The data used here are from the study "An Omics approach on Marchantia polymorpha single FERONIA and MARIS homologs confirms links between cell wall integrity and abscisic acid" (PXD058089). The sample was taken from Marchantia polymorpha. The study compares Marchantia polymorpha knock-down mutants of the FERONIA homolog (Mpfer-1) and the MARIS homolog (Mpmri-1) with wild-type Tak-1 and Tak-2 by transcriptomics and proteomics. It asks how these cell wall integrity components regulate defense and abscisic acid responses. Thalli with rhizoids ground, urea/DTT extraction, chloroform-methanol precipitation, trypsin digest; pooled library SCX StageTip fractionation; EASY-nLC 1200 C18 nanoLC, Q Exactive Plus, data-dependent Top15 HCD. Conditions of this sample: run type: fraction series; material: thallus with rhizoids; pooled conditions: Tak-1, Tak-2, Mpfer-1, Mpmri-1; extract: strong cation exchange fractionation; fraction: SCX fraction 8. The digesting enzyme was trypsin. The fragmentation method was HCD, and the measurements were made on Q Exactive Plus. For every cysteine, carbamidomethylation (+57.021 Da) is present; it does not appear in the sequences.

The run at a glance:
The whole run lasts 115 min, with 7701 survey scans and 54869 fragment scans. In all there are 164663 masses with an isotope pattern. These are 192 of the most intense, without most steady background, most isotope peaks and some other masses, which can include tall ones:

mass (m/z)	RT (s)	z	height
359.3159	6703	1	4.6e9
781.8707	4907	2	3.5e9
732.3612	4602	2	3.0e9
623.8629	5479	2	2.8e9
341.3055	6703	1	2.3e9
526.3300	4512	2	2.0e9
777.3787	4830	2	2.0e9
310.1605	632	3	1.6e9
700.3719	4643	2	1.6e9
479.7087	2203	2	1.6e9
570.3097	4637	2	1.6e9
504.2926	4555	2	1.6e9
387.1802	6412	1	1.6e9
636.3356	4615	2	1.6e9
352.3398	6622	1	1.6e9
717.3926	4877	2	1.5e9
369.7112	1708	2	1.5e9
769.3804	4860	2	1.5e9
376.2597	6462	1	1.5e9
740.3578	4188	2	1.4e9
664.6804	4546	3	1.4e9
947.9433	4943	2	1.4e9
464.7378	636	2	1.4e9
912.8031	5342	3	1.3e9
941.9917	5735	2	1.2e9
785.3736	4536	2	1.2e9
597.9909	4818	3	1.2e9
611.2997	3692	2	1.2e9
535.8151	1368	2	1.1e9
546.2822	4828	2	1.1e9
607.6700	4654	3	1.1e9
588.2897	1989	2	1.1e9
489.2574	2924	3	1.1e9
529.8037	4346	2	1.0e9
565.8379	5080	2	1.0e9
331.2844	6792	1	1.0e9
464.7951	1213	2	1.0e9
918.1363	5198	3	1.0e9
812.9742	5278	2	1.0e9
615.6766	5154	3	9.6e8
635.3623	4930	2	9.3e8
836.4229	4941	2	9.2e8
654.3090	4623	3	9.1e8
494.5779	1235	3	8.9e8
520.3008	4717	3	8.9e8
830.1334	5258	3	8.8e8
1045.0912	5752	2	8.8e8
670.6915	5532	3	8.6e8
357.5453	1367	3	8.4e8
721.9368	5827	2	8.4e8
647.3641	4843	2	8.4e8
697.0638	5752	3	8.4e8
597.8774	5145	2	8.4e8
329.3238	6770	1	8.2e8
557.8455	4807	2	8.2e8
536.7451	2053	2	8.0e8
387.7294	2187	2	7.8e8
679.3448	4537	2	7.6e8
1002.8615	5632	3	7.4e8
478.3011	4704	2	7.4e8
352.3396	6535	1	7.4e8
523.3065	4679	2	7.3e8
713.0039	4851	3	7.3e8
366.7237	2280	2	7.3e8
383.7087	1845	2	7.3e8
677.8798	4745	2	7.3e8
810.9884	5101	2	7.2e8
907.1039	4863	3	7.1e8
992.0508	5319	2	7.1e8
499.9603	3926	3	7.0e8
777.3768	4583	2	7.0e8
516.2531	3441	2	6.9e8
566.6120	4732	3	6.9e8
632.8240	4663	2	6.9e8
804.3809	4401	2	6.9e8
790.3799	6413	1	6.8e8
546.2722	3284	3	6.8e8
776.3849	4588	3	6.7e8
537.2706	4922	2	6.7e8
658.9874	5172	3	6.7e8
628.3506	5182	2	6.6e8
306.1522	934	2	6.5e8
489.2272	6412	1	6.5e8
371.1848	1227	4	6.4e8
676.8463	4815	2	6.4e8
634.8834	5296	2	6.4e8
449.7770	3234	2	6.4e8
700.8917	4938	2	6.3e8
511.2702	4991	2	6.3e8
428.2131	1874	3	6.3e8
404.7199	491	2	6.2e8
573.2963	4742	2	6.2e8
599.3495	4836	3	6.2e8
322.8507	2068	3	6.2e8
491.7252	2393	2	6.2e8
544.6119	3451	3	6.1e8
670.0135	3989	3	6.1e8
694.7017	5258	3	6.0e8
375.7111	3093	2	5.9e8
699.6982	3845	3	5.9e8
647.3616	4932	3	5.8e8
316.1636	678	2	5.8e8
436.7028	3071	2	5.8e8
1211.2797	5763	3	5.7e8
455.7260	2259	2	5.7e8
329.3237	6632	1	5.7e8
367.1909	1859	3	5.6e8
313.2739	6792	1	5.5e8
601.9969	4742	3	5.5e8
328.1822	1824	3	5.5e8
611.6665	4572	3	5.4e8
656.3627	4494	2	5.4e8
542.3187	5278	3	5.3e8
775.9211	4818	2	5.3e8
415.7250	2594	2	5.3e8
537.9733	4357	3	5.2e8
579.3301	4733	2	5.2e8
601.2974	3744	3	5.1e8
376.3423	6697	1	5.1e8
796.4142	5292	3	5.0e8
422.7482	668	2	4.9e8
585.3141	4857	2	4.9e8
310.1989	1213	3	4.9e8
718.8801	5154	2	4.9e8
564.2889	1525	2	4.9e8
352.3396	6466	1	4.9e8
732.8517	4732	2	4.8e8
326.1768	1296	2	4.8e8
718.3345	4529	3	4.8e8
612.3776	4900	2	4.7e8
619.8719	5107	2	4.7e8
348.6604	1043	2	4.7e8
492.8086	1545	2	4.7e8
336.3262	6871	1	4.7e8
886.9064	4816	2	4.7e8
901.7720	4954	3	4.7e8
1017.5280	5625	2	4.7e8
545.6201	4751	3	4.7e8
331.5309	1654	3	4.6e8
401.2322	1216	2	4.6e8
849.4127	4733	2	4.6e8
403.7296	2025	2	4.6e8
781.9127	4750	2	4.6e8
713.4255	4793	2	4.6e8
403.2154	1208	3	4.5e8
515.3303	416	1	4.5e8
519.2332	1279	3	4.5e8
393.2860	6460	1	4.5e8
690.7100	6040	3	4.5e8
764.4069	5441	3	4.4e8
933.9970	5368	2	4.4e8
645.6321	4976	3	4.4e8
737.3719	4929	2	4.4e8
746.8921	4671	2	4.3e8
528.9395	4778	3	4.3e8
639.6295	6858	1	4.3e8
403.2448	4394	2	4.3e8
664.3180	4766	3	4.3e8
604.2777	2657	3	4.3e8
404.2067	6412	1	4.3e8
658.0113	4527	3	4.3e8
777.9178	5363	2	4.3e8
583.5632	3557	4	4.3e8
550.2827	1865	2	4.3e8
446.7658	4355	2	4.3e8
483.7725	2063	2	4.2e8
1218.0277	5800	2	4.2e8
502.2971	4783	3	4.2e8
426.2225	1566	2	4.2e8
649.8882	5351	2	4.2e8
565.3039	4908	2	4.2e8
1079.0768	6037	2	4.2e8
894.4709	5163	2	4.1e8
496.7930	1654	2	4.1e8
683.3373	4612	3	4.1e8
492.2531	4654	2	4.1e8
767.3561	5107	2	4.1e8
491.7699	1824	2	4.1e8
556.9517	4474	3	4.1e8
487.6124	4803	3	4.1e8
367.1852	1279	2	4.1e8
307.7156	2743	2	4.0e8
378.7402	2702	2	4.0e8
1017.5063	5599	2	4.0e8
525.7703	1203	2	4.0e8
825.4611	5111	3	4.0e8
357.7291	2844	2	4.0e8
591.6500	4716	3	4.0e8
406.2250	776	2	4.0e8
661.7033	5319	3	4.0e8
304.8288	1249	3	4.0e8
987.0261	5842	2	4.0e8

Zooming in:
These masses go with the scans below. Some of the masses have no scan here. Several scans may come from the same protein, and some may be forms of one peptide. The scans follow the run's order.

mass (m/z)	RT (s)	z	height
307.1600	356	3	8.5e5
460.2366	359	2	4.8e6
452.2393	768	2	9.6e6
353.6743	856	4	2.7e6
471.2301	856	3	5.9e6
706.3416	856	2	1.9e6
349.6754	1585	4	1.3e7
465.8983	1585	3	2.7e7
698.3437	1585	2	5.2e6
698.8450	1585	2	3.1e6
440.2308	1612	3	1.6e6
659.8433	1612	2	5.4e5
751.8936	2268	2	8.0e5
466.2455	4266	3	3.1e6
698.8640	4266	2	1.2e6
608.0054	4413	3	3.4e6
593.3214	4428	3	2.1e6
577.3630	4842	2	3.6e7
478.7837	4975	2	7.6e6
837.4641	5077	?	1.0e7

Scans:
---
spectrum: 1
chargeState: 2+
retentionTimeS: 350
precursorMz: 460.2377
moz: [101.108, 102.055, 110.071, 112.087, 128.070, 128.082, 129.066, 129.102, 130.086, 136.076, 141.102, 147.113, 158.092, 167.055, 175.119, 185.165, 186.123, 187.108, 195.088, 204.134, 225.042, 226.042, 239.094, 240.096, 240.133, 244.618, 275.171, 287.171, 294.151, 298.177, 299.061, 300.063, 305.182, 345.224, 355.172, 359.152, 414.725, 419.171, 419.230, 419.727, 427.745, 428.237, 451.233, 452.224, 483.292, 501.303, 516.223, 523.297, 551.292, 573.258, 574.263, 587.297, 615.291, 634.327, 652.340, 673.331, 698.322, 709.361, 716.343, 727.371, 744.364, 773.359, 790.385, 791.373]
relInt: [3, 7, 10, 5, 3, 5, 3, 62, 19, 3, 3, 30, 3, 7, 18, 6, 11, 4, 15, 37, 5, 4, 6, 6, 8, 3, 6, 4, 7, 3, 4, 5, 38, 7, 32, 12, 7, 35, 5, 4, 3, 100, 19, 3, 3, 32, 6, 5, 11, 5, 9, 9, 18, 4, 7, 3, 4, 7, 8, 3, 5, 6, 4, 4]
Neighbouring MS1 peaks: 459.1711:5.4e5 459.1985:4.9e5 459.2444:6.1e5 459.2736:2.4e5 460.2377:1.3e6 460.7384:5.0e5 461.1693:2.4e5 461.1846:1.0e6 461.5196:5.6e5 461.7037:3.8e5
Interpreted peaks: {"147.113": "y(1)+ +K", "204.134": "y(2)+ +G", "305.182": "y(3)+ +T", "501.303": "y(5)+ +PV", "419.171": "b(3)+ +RM(ox)D", "516.223": "b(4)+ +P", "615.291": "b(5)+ +V", "716.343": "b(6)+ +T", "773.359": "b(7)+ +G", "129.102": "y(1)-H2O+", "130.086": "y(1)-NH3+", "186.123": "y(2)-H2O+", "187.108": "y(2)-NH3+", "287.171": "y(3)-H2O+", "483.292": "y(5)-H2O+", "355.172": "b(3)-CH4SO+", "452.224": "b(4)-CH4SO+", "551.292": "b(5)-CH4SO+", "652.340": "b(6)-CH4SO+", "698.322": "b(6)-H2O+", "709.361": "b(7)-CH4SO+", "587.297": "a(5)+", "428.237": "precursor-CH4SO++", "451.233": "precursor-H2O++", "298.177": "internal PVT", "101.108": "immonium K", "112.087": "immonium R-NH3"}
Peptide call: RM(ox)DPVTGK [0.99]

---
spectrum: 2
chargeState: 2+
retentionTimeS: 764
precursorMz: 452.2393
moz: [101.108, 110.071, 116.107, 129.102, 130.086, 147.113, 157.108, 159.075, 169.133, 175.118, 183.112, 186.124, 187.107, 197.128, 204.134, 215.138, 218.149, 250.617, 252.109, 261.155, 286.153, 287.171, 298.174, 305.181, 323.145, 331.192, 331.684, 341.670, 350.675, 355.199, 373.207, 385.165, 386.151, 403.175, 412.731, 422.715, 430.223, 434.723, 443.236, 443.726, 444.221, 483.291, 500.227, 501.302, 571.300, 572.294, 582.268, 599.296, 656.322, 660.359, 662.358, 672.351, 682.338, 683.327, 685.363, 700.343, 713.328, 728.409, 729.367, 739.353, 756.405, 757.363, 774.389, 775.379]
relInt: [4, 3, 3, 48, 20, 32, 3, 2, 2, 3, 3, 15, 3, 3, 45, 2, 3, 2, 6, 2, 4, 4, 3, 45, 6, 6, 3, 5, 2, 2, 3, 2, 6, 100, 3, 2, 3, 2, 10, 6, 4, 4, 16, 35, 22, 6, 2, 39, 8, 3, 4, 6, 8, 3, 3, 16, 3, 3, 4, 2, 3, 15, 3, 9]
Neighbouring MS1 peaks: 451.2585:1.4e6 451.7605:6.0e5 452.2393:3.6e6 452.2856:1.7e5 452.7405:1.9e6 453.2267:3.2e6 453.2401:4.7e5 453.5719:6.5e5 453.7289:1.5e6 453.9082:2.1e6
Compared with scan 1, the neutral mass is about 16.00 Da lighter. Recurring here: scan 1's y(1)+, y(2)+, y(3)+ and y(5)+. Moved by the same mass: scan 1's b(3)+ to 403.175, b(4)+ to 500.227, b(5)+ to 599.296, b(6)+ to 700.343, b(7)+ to 757.363.
Interpreted peaks: {"147.113": "y(1)+ +K", "204.134": "y(2)+ +G", "305.181": "y(3)+ +T", "501.302": "y(5)+ +PV", "403.175": "b(3)+ +RMD", "500.227": "b(4)+ +P", "250.617": "b(4)++", "599.296": "b(5)+ +V", "700.343": "b(6)+ +T", "350.675": "b(6)++", "757.363": "b(7)+ +G", "129.102": "y(1)-H2O+", "130.086": "y(1)-NH3+", "186.124": "y(2)-H2O+", "187.107": "y(2)-NH3+", "287.171": "y(3)-H2O+", "483.291": "y(5)-H2O+", "385.165": "b(3)-H2O+", "386.151": "b(3)-NH3+", "582.268": "b(5)-NH3+", "682.338": "b(6)-H2O+", "341.670": "b(6)-H2O++", "739.353": "b(7)-H2O+", "571.300": "a(5)+", "672.351": "a(6)+", "729.367": "a(7)+", "443.236": "precursor-H2O++", "443.726": "precursor-NH3++", "159.075": "internal TG", "169.133": "internal PV-CO", "197.128": "internal PV", "298.174": "internal PVT", "355.199": "internal PVTG", "101.108": "immonium K"}
Peptide call: RMDPVTGK [0.99]

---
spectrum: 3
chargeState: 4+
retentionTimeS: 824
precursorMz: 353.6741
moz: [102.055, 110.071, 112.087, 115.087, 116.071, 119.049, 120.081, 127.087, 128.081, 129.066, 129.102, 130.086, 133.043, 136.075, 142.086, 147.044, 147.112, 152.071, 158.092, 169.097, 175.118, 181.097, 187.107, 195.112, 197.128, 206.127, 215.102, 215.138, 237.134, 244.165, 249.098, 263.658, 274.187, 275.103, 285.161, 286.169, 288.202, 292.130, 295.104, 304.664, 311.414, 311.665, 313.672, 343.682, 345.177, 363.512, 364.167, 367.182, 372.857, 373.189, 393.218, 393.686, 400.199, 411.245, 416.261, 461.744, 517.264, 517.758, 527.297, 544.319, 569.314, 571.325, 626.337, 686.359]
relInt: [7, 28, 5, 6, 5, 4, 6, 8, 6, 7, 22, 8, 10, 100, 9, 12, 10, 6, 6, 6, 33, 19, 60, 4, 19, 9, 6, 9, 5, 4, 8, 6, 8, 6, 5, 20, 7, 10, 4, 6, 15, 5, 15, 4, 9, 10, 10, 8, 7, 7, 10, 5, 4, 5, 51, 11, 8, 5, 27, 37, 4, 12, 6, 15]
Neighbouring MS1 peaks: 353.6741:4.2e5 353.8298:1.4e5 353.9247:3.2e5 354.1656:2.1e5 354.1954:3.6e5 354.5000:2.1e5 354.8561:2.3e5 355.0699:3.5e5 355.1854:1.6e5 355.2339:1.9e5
Interpreted peaks: {"147.112": "y(1)+ +K", "244.165": "y(2)+ +P", "571.325": "y(5)+ +GNR", "286.169": "y(5)++", "686.359": "y(6)+ +D", "343.682": "y(6)++", "393.218": "y(7)++ +V", "461.744": "y(8)++ +H", "215.102": "b(2)+ +DV", "129.102": "y(1)-H2O+", "130.086": "y(1)-NH3+", "517.264": "y(9)-NH3++", "187.107": "a(2)+", "110.071": "immonium H", "112.087": "immonium R-NH3"}
Peptide call: DVM(ox)QHVDGNRPK [0.99]

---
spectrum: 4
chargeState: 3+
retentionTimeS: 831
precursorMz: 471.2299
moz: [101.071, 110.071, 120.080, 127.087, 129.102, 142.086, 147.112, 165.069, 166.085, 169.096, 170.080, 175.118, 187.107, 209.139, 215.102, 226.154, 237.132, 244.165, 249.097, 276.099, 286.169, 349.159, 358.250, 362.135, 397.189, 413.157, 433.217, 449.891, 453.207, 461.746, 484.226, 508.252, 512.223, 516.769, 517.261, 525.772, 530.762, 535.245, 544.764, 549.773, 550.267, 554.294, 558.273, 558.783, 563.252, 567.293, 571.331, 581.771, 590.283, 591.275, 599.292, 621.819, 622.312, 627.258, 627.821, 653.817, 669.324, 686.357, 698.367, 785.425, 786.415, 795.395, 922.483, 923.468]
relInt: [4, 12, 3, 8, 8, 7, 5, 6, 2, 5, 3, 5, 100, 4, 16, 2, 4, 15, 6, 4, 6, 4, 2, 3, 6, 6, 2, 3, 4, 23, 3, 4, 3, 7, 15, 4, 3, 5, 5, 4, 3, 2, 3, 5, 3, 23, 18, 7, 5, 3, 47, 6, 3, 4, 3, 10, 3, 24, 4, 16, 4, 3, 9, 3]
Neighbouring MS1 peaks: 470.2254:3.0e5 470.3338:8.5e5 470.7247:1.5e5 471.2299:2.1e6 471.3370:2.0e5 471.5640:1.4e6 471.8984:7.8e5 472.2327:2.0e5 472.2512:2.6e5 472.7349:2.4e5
Same neutral mass as scan 3, in a different charge state and at about the same time. Shared peaks include that scan's b(2)+, y(1)+, y(2)+, y(5)+, y(5)++, y(6)+ and y(8)++.
Interpreted peaks: {"147.112": "y(1)+ +K", "244.165": "y(2)+ +P", "571.331": "y(5)+ +GNR", "286.169": "y(5)++", "686.357": "y(6)+ +D", "785.425": "y(7)+ +V", "922.483": "y(8)+ +H", "461.746": "y(8)++", "525.772": "y(9)++ +Q", "599.292": "y(10)++ +M(ox)", "215.102": "b(2)+ +DV", "362.135": "b(3)+ +M(ox)", "627.258": "b(5)+ +QH", "129.102": "y(1)-H2O+", "226.154": "y(2)-H2O+", "669.324": "y(6)-NH3+", "516.769": "y(9)-H2O++", "517.261": "y(9)-NH3++", "567.293": "y(10)-CH4SO++", "590.283": "y(10)-H2O++", "563.252": "b(5)-CH4SO+", "187.107": "a(2)+", "209.139": "internal HV-CO", "237.132": "internal HV", "276.099": "internal M(ox)Q", "413.157": "internal M(ox)QH", "101.071": "immonium Q", "110.071": "immonium H"}
Peptide call: DVM(ox)QHVDGNRPK [0.99]

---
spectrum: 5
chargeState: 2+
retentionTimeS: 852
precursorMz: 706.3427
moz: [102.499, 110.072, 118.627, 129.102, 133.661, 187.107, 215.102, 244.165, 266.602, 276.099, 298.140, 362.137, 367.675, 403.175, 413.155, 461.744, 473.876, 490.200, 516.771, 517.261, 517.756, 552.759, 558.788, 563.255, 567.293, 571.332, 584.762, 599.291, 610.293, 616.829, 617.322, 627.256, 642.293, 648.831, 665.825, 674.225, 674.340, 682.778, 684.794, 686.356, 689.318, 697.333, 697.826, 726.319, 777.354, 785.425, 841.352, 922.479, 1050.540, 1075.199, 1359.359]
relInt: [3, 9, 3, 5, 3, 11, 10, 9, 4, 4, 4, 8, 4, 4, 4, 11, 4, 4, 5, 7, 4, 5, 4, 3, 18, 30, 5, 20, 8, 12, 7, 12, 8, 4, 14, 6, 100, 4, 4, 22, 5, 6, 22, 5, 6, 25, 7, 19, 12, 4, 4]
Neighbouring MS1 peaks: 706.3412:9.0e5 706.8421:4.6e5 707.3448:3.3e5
The same neutral mass as scan 4, in a different charge state and at about the same time. Recurring here: scan 4's b(5)+, y(2)+, y(5)+, y(6)+, y(7)+, y(8)+, y(8)++ and y(10)++.
Interpreted peaks: {"244.165": "y(2)+ +PK", "571.332": "y(5)+ +GNR", "686.356": "y(6)+ +D", "785.425": "y(7)+ +V", "922.479": "y(8)+ +H", "461.744": "y(8)++", "1050.540": "y(9)+ +Q", "599.291": "y(10)++ +M(ox)", "648.831": "y(11)++ +V", "215.102": "b(2)+ +DV", "362.137": "b(3)+ +M(ox)", "490.200": "b(4)+ +Q", "627.256": "b(5)+ +H", "726.319": "b(6)+ +V", "841.352": "b(7)+ +D", "584.762": "b(10)++ +GNR", "129.102": "y(1)-H2O+", "516.771": "y(9)-H2O++", "517.261": "y(9)-NH3++", "567.293": "y(10)-CH4SO++", "616.829": "y(11)-CH4SO++", "298.140": "b(3)-CH4SO+", "563.255": "b(5)-CH4SO+", "777.354": "b(7)-CH4SO+", "187.107": "a(2)+", "674.340": "precursor-CH4SO++", "697.333": "precursor-H2O++", "697.826": "precursor-NH3++", "276.099": "internal M(ox)Q", "110.072": "immonium H"}
Peptide call: DVM(ox)QHVDGNRPK [0.99]

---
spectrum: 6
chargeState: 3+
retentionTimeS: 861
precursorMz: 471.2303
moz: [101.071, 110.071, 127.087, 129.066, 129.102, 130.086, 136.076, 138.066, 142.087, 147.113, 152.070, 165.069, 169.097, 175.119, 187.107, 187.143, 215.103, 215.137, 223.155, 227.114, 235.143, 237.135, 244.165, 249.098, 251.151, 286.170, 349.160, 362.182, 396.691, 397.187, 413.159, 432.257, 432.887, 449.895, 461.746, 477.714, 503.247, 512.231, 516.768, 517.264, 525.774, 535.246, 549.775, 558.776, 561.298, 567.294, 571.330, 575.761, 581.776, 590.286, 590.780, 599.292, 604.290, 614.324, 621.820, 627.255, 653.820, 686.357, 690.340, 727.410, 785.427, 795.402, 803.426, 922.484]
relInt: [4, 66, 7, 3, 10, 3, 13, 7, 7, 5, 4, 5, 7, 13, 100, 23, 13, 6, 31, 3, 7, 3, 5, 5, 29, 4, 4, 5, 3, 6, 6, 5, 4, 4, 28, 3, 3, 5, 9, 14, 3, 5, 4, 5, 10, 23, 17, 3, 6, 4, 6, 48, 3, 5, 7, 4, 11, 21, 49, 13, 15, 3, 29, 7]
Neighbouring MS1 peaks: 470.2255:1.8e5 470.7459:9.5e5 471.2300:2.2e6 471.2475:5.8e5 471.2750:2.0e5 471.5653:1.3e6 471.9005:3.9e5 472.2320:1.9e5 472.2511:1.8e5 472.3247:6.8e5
The same precursor as scan 4. Shared peaks include scan 4's y(5)+, y(5)++, y(6)+, y(7)+, y(8)+, y(8)++, y(9)++ and y(10)++.
Interpreted peaks: {"147.113": "y(1)+ +K", "244.165": "y(2)+ +P", "571.330": "y(5)+ +GNR", "286.170": "y(5)++", "686.357": "y(6)+ +D", "785.427": "y(7)+ +V", "922.484": "y(8)+ +H", "461.746": "y(8)++", "525.774": "y(9)++ +Q", "599.292": "y(10)++ +M(ox)", "432.887": "y(11)+++ +V", "215.103": "b(2)+ +DV", "627.255": "b(5)+ +M(ox)QH", "129.102": "y(1)-H2O+", "130.086": "y(1)-NH3+", "516.768": "y(9)-H2O++", "517.264": "y(9)-NH3++", "567.294": "y(10)-CH4SO++", "590.286": "y(10)-H2O++", "590.780": "y(10)-NH3++", "575.761": "b(10)-H2O++", "187.107": "a(2)+", "449.895": "precursor-CH4SO+++", "237.135": "internal HV", "413.159": "internal M(ox)QH", "512.231": "internal VM(ox)QH", "101.071": "immonium Q", "110.071": "immonium H"}
Peptide call: DVM(ox)QHVDGNRPK [0.99]

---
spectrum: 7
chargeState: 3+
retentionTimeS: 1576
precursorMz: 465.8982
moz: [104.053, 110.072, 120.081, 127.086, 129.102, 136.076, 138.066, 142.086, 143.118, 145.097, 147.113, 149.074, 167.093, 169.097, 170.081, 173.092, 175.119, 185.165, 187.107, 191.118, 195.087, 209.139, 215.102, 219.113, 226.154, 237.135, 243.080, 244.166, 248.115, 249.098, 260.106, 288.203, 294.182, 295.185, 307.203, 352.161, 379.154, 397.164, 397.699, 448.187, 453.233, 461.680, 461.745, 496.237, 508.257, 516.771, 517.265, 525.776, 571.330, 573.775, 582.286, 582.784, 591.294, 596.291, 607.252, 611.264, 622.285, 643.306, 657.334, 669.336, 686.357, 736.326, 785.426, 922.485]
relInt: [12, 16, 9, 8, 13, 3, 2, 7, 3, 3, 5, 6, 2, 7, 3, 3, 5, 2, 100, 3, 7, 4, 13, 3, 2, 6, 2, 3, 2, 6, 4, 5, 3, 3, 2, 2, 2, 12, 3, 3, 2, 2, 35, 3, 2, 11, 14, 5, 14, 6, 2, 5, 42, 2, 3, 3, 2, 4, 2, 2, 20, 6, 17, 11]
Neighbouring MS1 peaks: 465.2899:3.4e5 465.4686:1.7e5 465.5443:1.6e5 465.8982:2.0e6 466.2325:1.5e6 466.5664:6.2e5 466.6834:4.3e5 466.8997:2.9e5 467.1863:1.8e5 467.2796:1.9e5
Relative to scan 3, this peptide measures about 15.99 Da lighter. Shared peaks include that scan's b(2)+, y(1)+, y(2)+, y(5)+, y(6)+ and y(8)++.
Interpreted peaks: {"147.113": "y(1)+ +K", "244.166": "y(2)+ +P", "571.330": "y(5)+ +GNR", "686.357": "y(6)+ +D", "785.426": "y(7)+ +V", "922.485": "y(8)+ +H", "461.745": "y(8)++", "525.776": "y(9)++ +Q", "591.294": "y(10)++ +M", "215.102": "b(2)+ +DV", "611.264": "b(5)+ +MQH", "129.102": "y(1)-H2O+", "226.154": "y(2)-H2O+", "669.336": "y(6)-NH3+", "453.233": "y(8)-NH3++", "516.771": "y(9)-H2O++", "517.265": "y(9)-NH3++", "582.286": "y(10)-H2O++", "582.784": "y(10)-NH3++", "187.107": "a(2)+", "209.139": "internal HV-CO", "237.135": "internal HV", "260.106": "internal MQ", "352.161": "internal HVD", "397.164": "internal MQH", "104.053": "immonium M", "110.072": "immonium H"}
Peptide call: DVMQHVDGNRPK [0.99]

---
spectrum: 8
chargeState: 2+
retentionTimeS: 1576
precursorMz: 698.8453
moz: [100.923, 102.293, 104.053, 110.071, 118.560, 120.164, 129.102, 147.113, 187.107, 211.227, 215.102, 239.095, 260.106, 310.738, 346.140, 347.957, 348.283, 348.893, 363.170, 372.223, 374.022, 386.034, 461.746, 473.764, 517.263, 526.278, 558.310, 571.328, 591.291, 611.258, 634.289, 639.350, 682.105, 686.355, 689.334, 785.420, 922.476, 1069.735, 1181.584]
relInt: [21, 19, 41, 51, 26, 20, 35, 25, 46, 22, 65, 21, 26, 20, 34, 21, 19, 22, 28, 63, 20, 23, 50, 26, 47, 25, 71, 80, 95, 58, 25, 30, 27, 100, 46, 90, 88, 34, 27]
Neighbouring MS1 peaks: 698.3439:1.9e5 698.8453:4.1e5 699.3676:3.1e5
Interpreted peaks: {"147.113": "y(1)+ +K", "571.328": "y(5)+", "686.355": "y(6)+ +D", "785.420": "y(7)+ +V", "922.476": "y(8)+ +H", "461.746": "y(8)++", "1181.584": "y(10)+ +MQ", "591.291": "y(10)++", "215.102": "b(2)+ +DV", "346.140": "b(3)+ +M", "611.258": "b(5)+ +QH", "129.102": "y(1)-H2O+", "517.263": "y(9)-NH3++", "187.107": "a(2)+", "689.334": "precursor-H2O++", "260.106": "internal MQ", "104.053": "immonium M", "110.071": "immonium H"}
Peptide call: DVMQHVDGNRPK as its M+1 isotope [0.99]

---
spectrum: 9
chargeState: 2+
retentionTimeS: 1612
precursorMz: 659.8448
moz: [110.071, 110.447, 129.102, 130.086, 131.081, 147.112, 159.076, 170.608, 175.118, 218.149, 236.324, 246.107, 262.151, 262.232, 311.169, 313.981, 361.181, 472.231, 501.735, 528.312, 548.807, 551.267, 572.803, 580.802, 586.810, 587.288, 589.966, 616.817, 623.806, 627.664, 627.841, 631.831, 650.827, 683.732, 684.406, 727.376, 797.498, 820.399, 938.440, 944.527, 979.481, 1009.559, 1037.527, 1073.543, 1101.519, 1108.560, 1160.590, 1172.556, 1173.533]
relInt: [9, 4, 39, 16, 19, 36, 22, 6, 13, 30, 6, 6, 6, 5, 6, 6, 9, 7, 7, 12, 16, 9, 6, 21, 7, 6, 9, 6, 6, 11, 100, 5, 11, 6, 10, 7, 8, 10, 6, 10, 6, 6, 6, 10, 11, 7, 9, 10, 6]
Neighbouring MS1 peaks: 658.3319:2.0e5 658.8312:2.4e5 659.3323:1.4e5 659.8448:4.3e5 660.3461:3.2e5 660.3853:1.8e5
Interpreted peaks: {"147.112": "y(1)+ +K", "218.149": "y(2)+ +A", "528.312": "y(5)+ +PNV", "684.406": "y(6)+ +R", "797.498": "y(7)+ +L", "944.527": "y(8)+ +M(ox)", "1160.590": "y(10)+ +SE", "580.802": "y(10)++", "159.076": "b(2)+ +SA", "246.107": "b(3)+ +S", "501.735": "b(9)++", "1101.519": "b(10)+ +V", "551.267": "b(10)++", "1172.556": "b(11)+ +A", "129.102": "y(1)-H2O+", "130.086": "y(1)-NH3+", "548.807": "y(10)-CH4SO++", "1037.527": "b(10)-CH4SO+", "131.081": "a(2)+", "627.841": "precursor-CH4SO++", "650.827": "precursor-H2O++", "311.169": "internal PNV"}
Peptide call: SASEM(ox)LRPNVAK [0.99]

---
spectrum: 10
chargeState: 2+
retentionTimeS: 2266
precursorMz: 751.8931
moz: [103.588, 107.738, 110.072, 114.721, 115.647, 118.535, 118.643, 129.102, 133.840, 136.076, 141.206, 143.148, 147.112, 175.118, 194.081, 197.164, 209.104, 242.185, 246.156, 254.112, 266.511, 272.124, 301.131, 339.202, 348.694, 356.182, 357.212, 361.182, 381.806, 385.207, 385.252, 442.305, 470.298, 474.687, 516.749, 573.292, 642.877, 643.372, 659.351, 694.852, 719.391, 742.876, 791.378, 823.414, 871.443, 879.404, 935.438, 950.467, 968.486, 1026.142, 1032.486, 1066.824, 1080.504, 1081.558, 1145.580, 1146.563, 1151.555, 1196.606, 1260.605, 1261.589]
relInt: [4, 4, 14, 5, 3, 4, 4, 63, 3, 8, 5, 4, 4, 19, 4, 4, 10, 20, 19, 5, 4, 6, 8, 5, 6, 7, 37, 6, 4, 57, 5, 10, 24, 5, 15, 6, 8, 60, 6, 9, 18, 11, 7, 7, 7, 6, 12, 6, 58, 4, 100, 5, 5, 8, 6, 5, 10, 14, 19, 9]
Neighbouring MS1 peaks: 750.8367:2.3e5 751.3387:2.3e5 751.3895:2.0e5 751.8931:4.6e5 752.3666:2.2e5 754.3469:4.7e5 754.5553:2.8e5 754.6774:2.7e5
Interpreted peaks: {"175.118": "y(1)+ +R", "791.378": "y(7)+", "935.438": "y(9)+ +GS", "1032.486": "y(10)+ +P", "516.749": "y(10)++", "1145.580": "y(11)+ +L", "573.292": "y(11)++", "1260.605": "y(12)+ +D", "694.852": "y(13)++ +K", "242.185": "b(2)+ +LK", "357.212": "b(3)+ +D", "470.298": "b(4)+ +L", "871.443": "y(9)-CH4SO+", "968.486": "y(10)-CH4SO+", "1196.606": "y(12)-CH4SO+", "339.202": "b(3)-H2O+", "442.305": "a(4)+", "719.391": "precursor-CH4SO++", "742.876": "precursor-NH3++"}
Peptide call: LKDLPGSGGNM(ox)QIR as its M+1 isotope [0.99]

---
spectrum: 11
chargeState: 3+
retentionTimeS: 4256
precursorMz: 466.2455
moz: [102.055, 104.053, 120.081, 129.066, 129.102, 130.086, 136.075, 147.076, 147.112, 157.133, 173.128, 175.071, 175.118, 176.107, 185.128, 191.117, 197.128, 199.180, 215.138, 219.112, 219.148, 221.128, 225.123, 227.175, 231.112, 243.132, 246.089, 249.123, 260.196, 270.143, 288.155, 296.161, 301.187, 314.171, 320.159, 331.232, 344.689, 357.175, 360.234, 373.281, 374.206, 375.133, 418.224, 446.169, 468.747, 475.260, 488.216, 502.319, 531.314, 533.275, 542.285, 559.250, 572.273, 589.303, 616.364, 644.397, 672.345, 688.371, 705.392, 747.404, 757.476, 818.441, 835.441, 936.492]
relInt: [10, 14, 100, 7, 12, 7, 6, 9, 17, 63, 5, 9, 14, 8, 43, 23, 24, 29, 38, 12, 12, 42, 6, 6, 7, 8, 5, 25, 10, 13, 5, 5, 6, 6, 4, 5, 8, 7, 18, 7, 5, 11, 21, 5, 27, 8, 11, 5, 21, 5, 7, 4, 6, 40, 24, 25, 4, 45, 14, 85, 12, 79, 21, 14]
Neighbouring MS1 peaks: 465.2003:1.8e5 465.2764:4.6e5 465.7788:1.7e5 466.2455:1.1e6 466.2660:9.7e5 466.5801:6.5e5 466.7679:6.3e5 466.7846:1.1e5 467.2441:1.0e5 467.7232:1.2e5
Interpreted peaks: {"175.118": "y(1)+ +R", "360.234": "y(3)+ +GK", "475.260": "y(4)+ +D", "589.303": "y(5)+ +N", "688.371": "y(6)+ +V", "344.689": "y(6)++", "835.441": "y(7)+ +F", "418.224": "y(7)++", "936.492": "y(8)+ +T", "468.747": "y(8)++", "542.285": "y(9)++ +F", "243.132": "b(2)+ +EL", "314.171": "b(3)+ +A", "572.273": "y(5)-NH3+", "533.275": "y(9)-H2O++", "225.123": "b(2)-H2O+", "296.161": "b(3)-H2O+", "102.055": "a(1)+", "215.138": "a(2)+", "320.159": "internal AFT", "120.081": "immonium F"}
Peptide call: ELAFTFVNDGKR [0.99]

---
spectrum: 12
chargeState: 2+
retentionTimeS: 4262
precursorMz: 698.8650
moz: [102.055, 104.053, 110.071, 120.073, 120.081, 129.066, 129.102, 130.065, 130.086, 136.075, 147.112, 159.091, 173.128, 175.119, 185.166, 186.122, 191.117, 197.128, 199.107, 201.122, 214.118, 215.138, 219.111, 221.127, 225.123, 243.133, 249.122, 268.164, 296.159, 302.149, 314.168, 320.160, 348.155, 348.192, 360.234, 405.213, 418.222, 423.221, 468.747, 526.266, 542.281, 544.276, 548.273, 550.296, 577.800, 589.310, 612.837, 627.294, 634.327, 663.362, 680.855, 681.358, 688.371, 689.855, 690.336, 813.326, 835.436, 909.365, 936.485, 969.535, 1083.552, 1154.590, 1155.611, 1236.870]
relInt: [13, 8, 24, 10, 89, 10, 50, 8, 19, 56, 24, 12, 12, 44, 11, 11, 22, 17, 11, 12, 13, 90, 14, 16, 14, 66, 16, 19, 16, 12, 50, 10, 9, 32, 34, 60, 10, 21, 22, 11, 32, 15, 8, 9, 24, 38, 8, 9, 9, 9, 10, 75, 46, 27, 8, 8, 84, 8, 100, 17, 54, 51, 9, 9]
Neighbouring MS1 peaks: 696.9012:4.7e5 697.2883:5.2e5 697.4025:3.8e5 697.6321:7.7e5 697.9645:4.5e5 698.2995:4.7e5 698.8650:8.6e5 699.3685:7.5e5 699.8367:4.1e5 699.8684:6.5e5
The same neutral mass as scan 11, at another charge and at about the same time. Shared peaks include scan 11's y(1)+, y(3)+, y(6)+, y(7)+, y(7)++, y(8)+, y(8)++ and y(9)++.
Interpreted peaks: {"175.119": "y(1)+ +R", "360.234": "y(3)+ +GK", "688.371": "y(6)+ +VND", "835.436": "y(7)+ +F", "418.222": "y(7)++", "936.485": "y(8)+ +T", "468.747": "y(8)++", "1083.552": "y(9)+ +F", "542.281": "y(9)++", "1154.590": "y(10)+ +A", "577.800": "y(10)++", "243.133": "b(2)+ +EL", "314.168": "b(3)+ +A", "225.123": "b(2)-H2O+", "296.159": "b(3)-H2O+", "544.276": "b(5)-H2O+", "102.055": "a(1)+", "215.138": "a(2)+", "689.855": "precursor-H2O++", "186.122": "internal GK", "191.117": "internal AF-CO", "214.118": "internal VN", "219.111": "internal AF", "221.127": "internal FT-CO", "249.122": "internal FT", "302.149": "internal AFT-H2O", "320.160": "internal AFT", "348.192": "internal TFV", "120.081": "immonium F"}
Peptide call: ELAFTFVNDGKR [0.99]

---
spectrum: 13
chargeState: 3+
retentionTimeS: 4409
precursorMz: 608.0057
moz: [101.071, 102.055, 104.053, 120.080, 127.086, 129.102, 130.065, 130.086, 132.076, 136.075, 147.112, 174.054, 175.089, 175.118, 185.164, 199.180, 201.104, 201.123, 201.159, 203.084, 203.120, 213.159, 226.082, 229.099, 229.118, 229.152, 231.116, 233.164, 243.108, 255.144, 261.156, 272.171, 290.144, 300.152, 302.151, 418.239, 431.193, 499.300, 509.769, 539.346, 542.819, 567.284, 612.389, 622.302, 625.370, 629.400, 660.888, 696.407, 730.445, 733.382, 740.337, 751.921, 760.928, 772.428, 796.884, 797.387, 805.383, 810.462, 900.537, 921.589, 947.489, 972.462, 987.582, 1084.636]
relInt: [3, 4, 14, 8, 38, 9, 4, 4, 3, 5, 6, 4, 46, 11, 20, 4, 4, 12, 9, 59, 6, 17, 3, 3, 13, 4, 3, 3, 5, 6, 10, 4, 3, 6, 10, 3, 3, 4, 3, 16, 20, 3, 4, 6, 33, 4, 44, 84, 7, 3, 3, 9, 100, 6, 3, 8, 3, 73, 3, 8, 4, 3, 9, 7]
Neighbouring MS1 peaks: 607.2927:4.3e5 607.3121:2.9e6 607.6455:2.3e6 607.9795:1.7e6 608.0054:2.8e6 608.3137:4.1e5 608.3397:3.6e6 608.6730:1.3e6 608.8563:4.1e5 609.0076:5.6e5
Interpreted peaks: {"175.118": "y(1)+ +R", "272.171": "y(2)+ +P", "499.300": "y(4)+ +LN", "921.589": "y(8)+", "539.346": "y(9)++ +R", "625.370": "y(11)++ +GD", "660.888": "y(12)++ +A", "696.407": "y(13)++ +A", "760.928": "y(14)++ +E", "810.462": "y(15)++ +V", "203.084": "b(2)+ +AM", "302.151": "b(3)+ +V", "431.193": "b(4)+ +E", "255.144": "y(2)-NH3+", "751.921": "y(14)-H2O++", "175.089": "a(2)+", "185.164": "internal VI-CO", "201.123": "internal VE-CO", "203.120": "internal MV-CO", "213.159": "internal VI", "229.118": "internal VE", "231.116": "internal MV", "300.152": "internal VEA", "102.055": "immonium E", "104.053": "immonium M"}
Peptide call: AMVEAAGDRPVIILNPR [0.99]

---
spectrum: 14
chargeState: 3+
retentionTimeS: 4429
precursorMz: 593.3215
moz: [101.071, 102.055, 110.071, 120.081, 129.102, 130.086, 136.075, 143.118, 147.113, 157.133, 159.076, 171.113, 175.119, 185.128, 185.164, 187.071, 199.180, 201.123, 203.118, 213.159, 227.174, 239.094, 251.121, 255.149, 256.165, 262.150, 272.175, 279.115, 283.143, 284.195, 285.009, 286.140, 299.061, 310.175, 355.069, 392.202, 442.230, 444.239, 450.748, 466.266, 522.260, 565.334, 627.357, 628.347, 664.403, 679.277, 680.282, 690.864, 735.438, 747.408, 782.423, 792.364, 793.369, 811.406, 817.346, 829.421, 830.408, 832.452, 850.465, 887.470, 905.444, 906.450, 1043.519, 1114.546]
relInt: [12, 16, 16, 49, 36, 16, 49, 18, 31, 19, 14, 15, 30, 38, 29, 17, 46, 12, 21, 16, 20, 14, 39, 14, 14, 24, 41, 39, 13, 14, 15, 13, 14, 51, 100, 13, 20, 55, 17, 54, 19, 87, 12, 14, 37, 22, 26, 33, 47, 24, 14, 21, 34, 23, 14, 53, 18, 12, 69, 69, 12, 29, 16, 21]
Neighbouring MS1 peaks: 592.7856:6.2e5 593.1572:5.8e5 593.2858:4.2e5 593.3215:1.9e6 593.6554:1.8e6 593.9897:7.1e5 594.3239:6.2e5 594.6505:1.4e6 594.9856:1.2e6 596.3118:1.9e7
Interpreted peaks: {"147.113": "y(1)+ +K", "310.175": "y(2)+ +Y", "466.266": "y(4)+ +GV", "565.334": "y(5)+ +V", "664.403": "y(6)+ +V", "735.438": "y(7)+ +A", "850.465": "y(8)+ +D", "227.174": "b(2)+ +LL", "628.347": "b(5)+ +THY", "829.421": "b(7)+ +SN", "1043.519": "b(9)+ +VD", "522.260": "b(9)++", "1114.546": "b(10)+ +A", "129.102": "y(1)-H2O+", "130.086": "y(1)-NH3+", "832.452": "y(8)-H2O+", "811.406": "b(7)-H2O+", "199.180": "a(2)+", "256.165": "internal VVG", "286.140": "internal VDA", "110.071": "immonium H", "136.075": "immonium Y"}
Peptide call: LLTHYSNVDAVVGVYK [0.99]

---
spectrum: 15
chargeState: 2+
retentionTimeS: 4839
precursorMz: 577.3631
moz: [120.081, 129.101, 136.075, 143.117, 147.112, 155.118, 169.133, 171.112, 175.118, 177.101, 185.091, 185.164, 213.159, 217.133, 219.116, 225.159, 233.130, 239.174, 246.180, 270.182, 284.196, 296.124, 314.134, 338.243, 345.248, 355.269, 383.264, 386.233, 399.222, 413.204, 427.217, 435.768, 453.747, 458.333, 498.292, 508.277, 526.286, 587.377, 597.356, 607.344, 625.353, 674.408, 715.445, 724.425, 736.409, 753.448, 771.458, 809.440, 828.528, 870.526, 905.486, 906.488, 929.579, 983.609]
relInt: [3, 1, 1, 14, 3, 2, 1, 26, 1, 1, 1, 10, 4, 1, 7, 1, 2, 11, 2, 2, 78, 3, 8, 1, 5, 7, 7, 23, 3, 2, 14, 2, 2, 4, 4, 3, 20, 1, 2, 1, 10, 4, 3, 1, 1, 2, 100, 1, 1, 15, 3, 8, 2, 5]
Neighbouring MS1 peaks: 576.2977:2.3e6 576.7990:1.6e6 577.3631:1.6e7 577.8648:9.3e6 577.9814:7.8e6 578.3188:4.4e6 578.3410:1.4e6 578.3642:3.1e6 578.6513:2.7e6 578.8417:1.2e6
Interpreted peaks: {"147.112": "y(1)+ +K", "246.180": "y(2)+ +V", "345.248": "y(3)+ +V", "458.333": "y(4)+ +I", "587.377": "y(5)+ +E", "674.408": "y(6)+ +S", "771.458": "y(7)+ +P", "386.233": "y(7)++", "870.526": "y(8)+ +V", "435.768": "y(8)++", "983.609": "y(9)+ +L", "171.112": "b(2)+ +GL", "284.196": "b(3)+ +L", "383.264": "b(4)+ +V", "129.101": "y(1)-H2O+", "753.448": "y(7)-H2O+", "143.117": "a(2)+", "355.269": "a(4)+", "185.091": "internal PS", "185.164": "internal LV-CO", "213.159": "internal LV", "296.124": "internal PSE-H2O", "314.134": "internal PSE", "413.204": "internal VPSE", "427.217": "internal PSEI", "526.286": "internal PSEIV", "625.353": "internal PSEIVV"}
Peptide call: GLLVPSEIVVK [0.99]

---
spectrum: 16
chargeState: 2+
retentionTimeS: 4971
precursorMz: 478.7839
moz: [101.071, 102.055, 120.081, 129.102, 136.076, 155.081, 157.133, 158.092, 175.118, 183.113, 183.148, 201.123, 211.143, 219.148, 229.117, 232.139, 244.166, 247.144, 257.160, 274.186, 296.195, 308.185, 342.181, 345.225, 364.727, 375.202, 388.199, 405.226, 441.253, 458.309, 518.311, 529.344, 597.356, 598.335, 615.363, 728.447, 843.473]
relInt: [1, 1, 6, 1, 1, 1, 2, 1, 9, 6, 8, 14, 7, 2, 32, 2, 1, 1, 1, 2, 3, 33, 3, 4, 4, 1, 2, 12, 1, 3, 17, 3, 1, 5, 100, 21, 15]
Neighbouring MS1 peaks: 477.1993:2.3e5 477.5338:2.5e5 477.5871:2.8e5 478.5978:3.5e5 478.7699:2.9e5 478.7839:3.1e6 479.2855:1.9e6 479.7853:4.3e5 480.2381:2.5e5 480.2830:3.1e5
Interpreted peaks: {"175.118": "y(1)+ +R", "274.186": "y(2)+ +V", "405.226": "y(3)+ +M", "518.311": "y(4)+ +L", "615.363": "y(5)+ +P", "308.185": "y(5)++", "728.447": "y(6)+ +L", "364.727": "y(6)++", "843.473": "y(7)+ +D", "229.117": "b(2)+ +LD", "158.092": "y(1)-NH3+", "257.160": "y(2)-NH3+", "388.199": "y(3)-NH3+", "598.335": "y(5)-NH3+", "201.123": "a(2)+", "183.148": "internal LP-CO", "211.143": "internal LP", "342.181": "internal PLM", "441.253": "internal PLMV"}
Peptide call: LDLPLMVR [0.99]

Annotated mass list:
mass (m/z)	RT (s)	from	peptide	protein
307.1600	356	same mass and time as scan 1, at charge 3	RM(ox)DPVTGK	adenylate kinase (A0AAF6AVL1)
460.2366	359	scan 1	RM(ox)DPVTGK	adenylate kinase (A0AAF6AVL1)
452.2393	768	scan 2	RMDPVTGK	adenylate kinase (A0AAF6AVL1)
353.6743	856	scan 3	DVM(ox)QHVDGNRPK	adenylate kinase (A0AAF6AVL1)
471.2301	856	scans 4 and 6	DVM(ox)QHVDGNRPK	adenylate kinase (A0AAF6AVL1)
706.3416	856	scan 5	DVM(ox)QHVDGNRPK	adenylate kinase (A0AAF6AVL1)
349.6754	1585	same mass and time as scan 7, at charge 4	DVMQHVDGNRPK	adenylate kinase (A0AAF6AVL1)
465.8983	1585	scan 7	DVMQHVDGNRPK	adenylate kinase (A0AAF6AVL1)
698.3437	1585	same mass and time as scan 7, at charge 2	DVMQHVDGNRPK	adenylate kinase (A0AAF6AVL1)
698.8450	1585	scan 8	DVMQHVDGNRPK as its M+1 isotope	adenylate kinase (A0AAF6AVL1)
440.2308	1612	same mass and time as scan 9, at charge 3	SASEM(ox)LRPNVAK	GTP cyclohydrolase II domain-containing protein (A0A176VTD7)
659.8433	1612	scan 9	SASEM(ox)LRPNVAK	GTP cyclohydrolase II domain-containing protein (A0A176VTD7)
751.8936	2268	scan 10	LKDLPGSGGNM(ox)QIR as its M+1 isotope	adenylate kinase (A0AAF6AVL1)
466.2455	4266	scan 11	ELAFTFVNDGKR	adenylate kinase (A0AAF6AVL1)
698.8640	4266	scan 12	ELAFTFVNDGKR	adenylate kinase (A0AAF6AVL1)
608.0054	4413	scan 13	AMVEAAGDRPVIILNPR	adenylate kinase (A0AAF6AVL1)
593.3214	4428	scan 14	LLTHYSNVDAVVGVYK	adenylate kinase (A0AAF6AVL1)
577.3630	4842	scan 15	GLLVPSEIVVK	adenylate kinase (A0AAF6AVL1)
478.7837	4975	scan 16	LDLPLMVR	GTP cyclohydrolase II domain-containing protein (A0A176VTD7)
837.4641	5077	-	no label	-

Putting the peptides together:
- Scans 1, 2, 3, 4, 5, 6, 7, 8, 10, 11, 12, 13, 14 and 15: 7 peptides of adenylate kinase (Mp_1g29550, A0AAF6AVL1). These scans cover residues 154-164, 223-230, 263-290, 395-406 and 485-515 of its 615 residues.
- Scans 9 and 16: 2 peptides of GTP cyclohydrolase II domain-containing protein (AXG93_2402s1330, A0A176VTD7). These scans cover residues 89-100 and 202-209 of its 557 residues.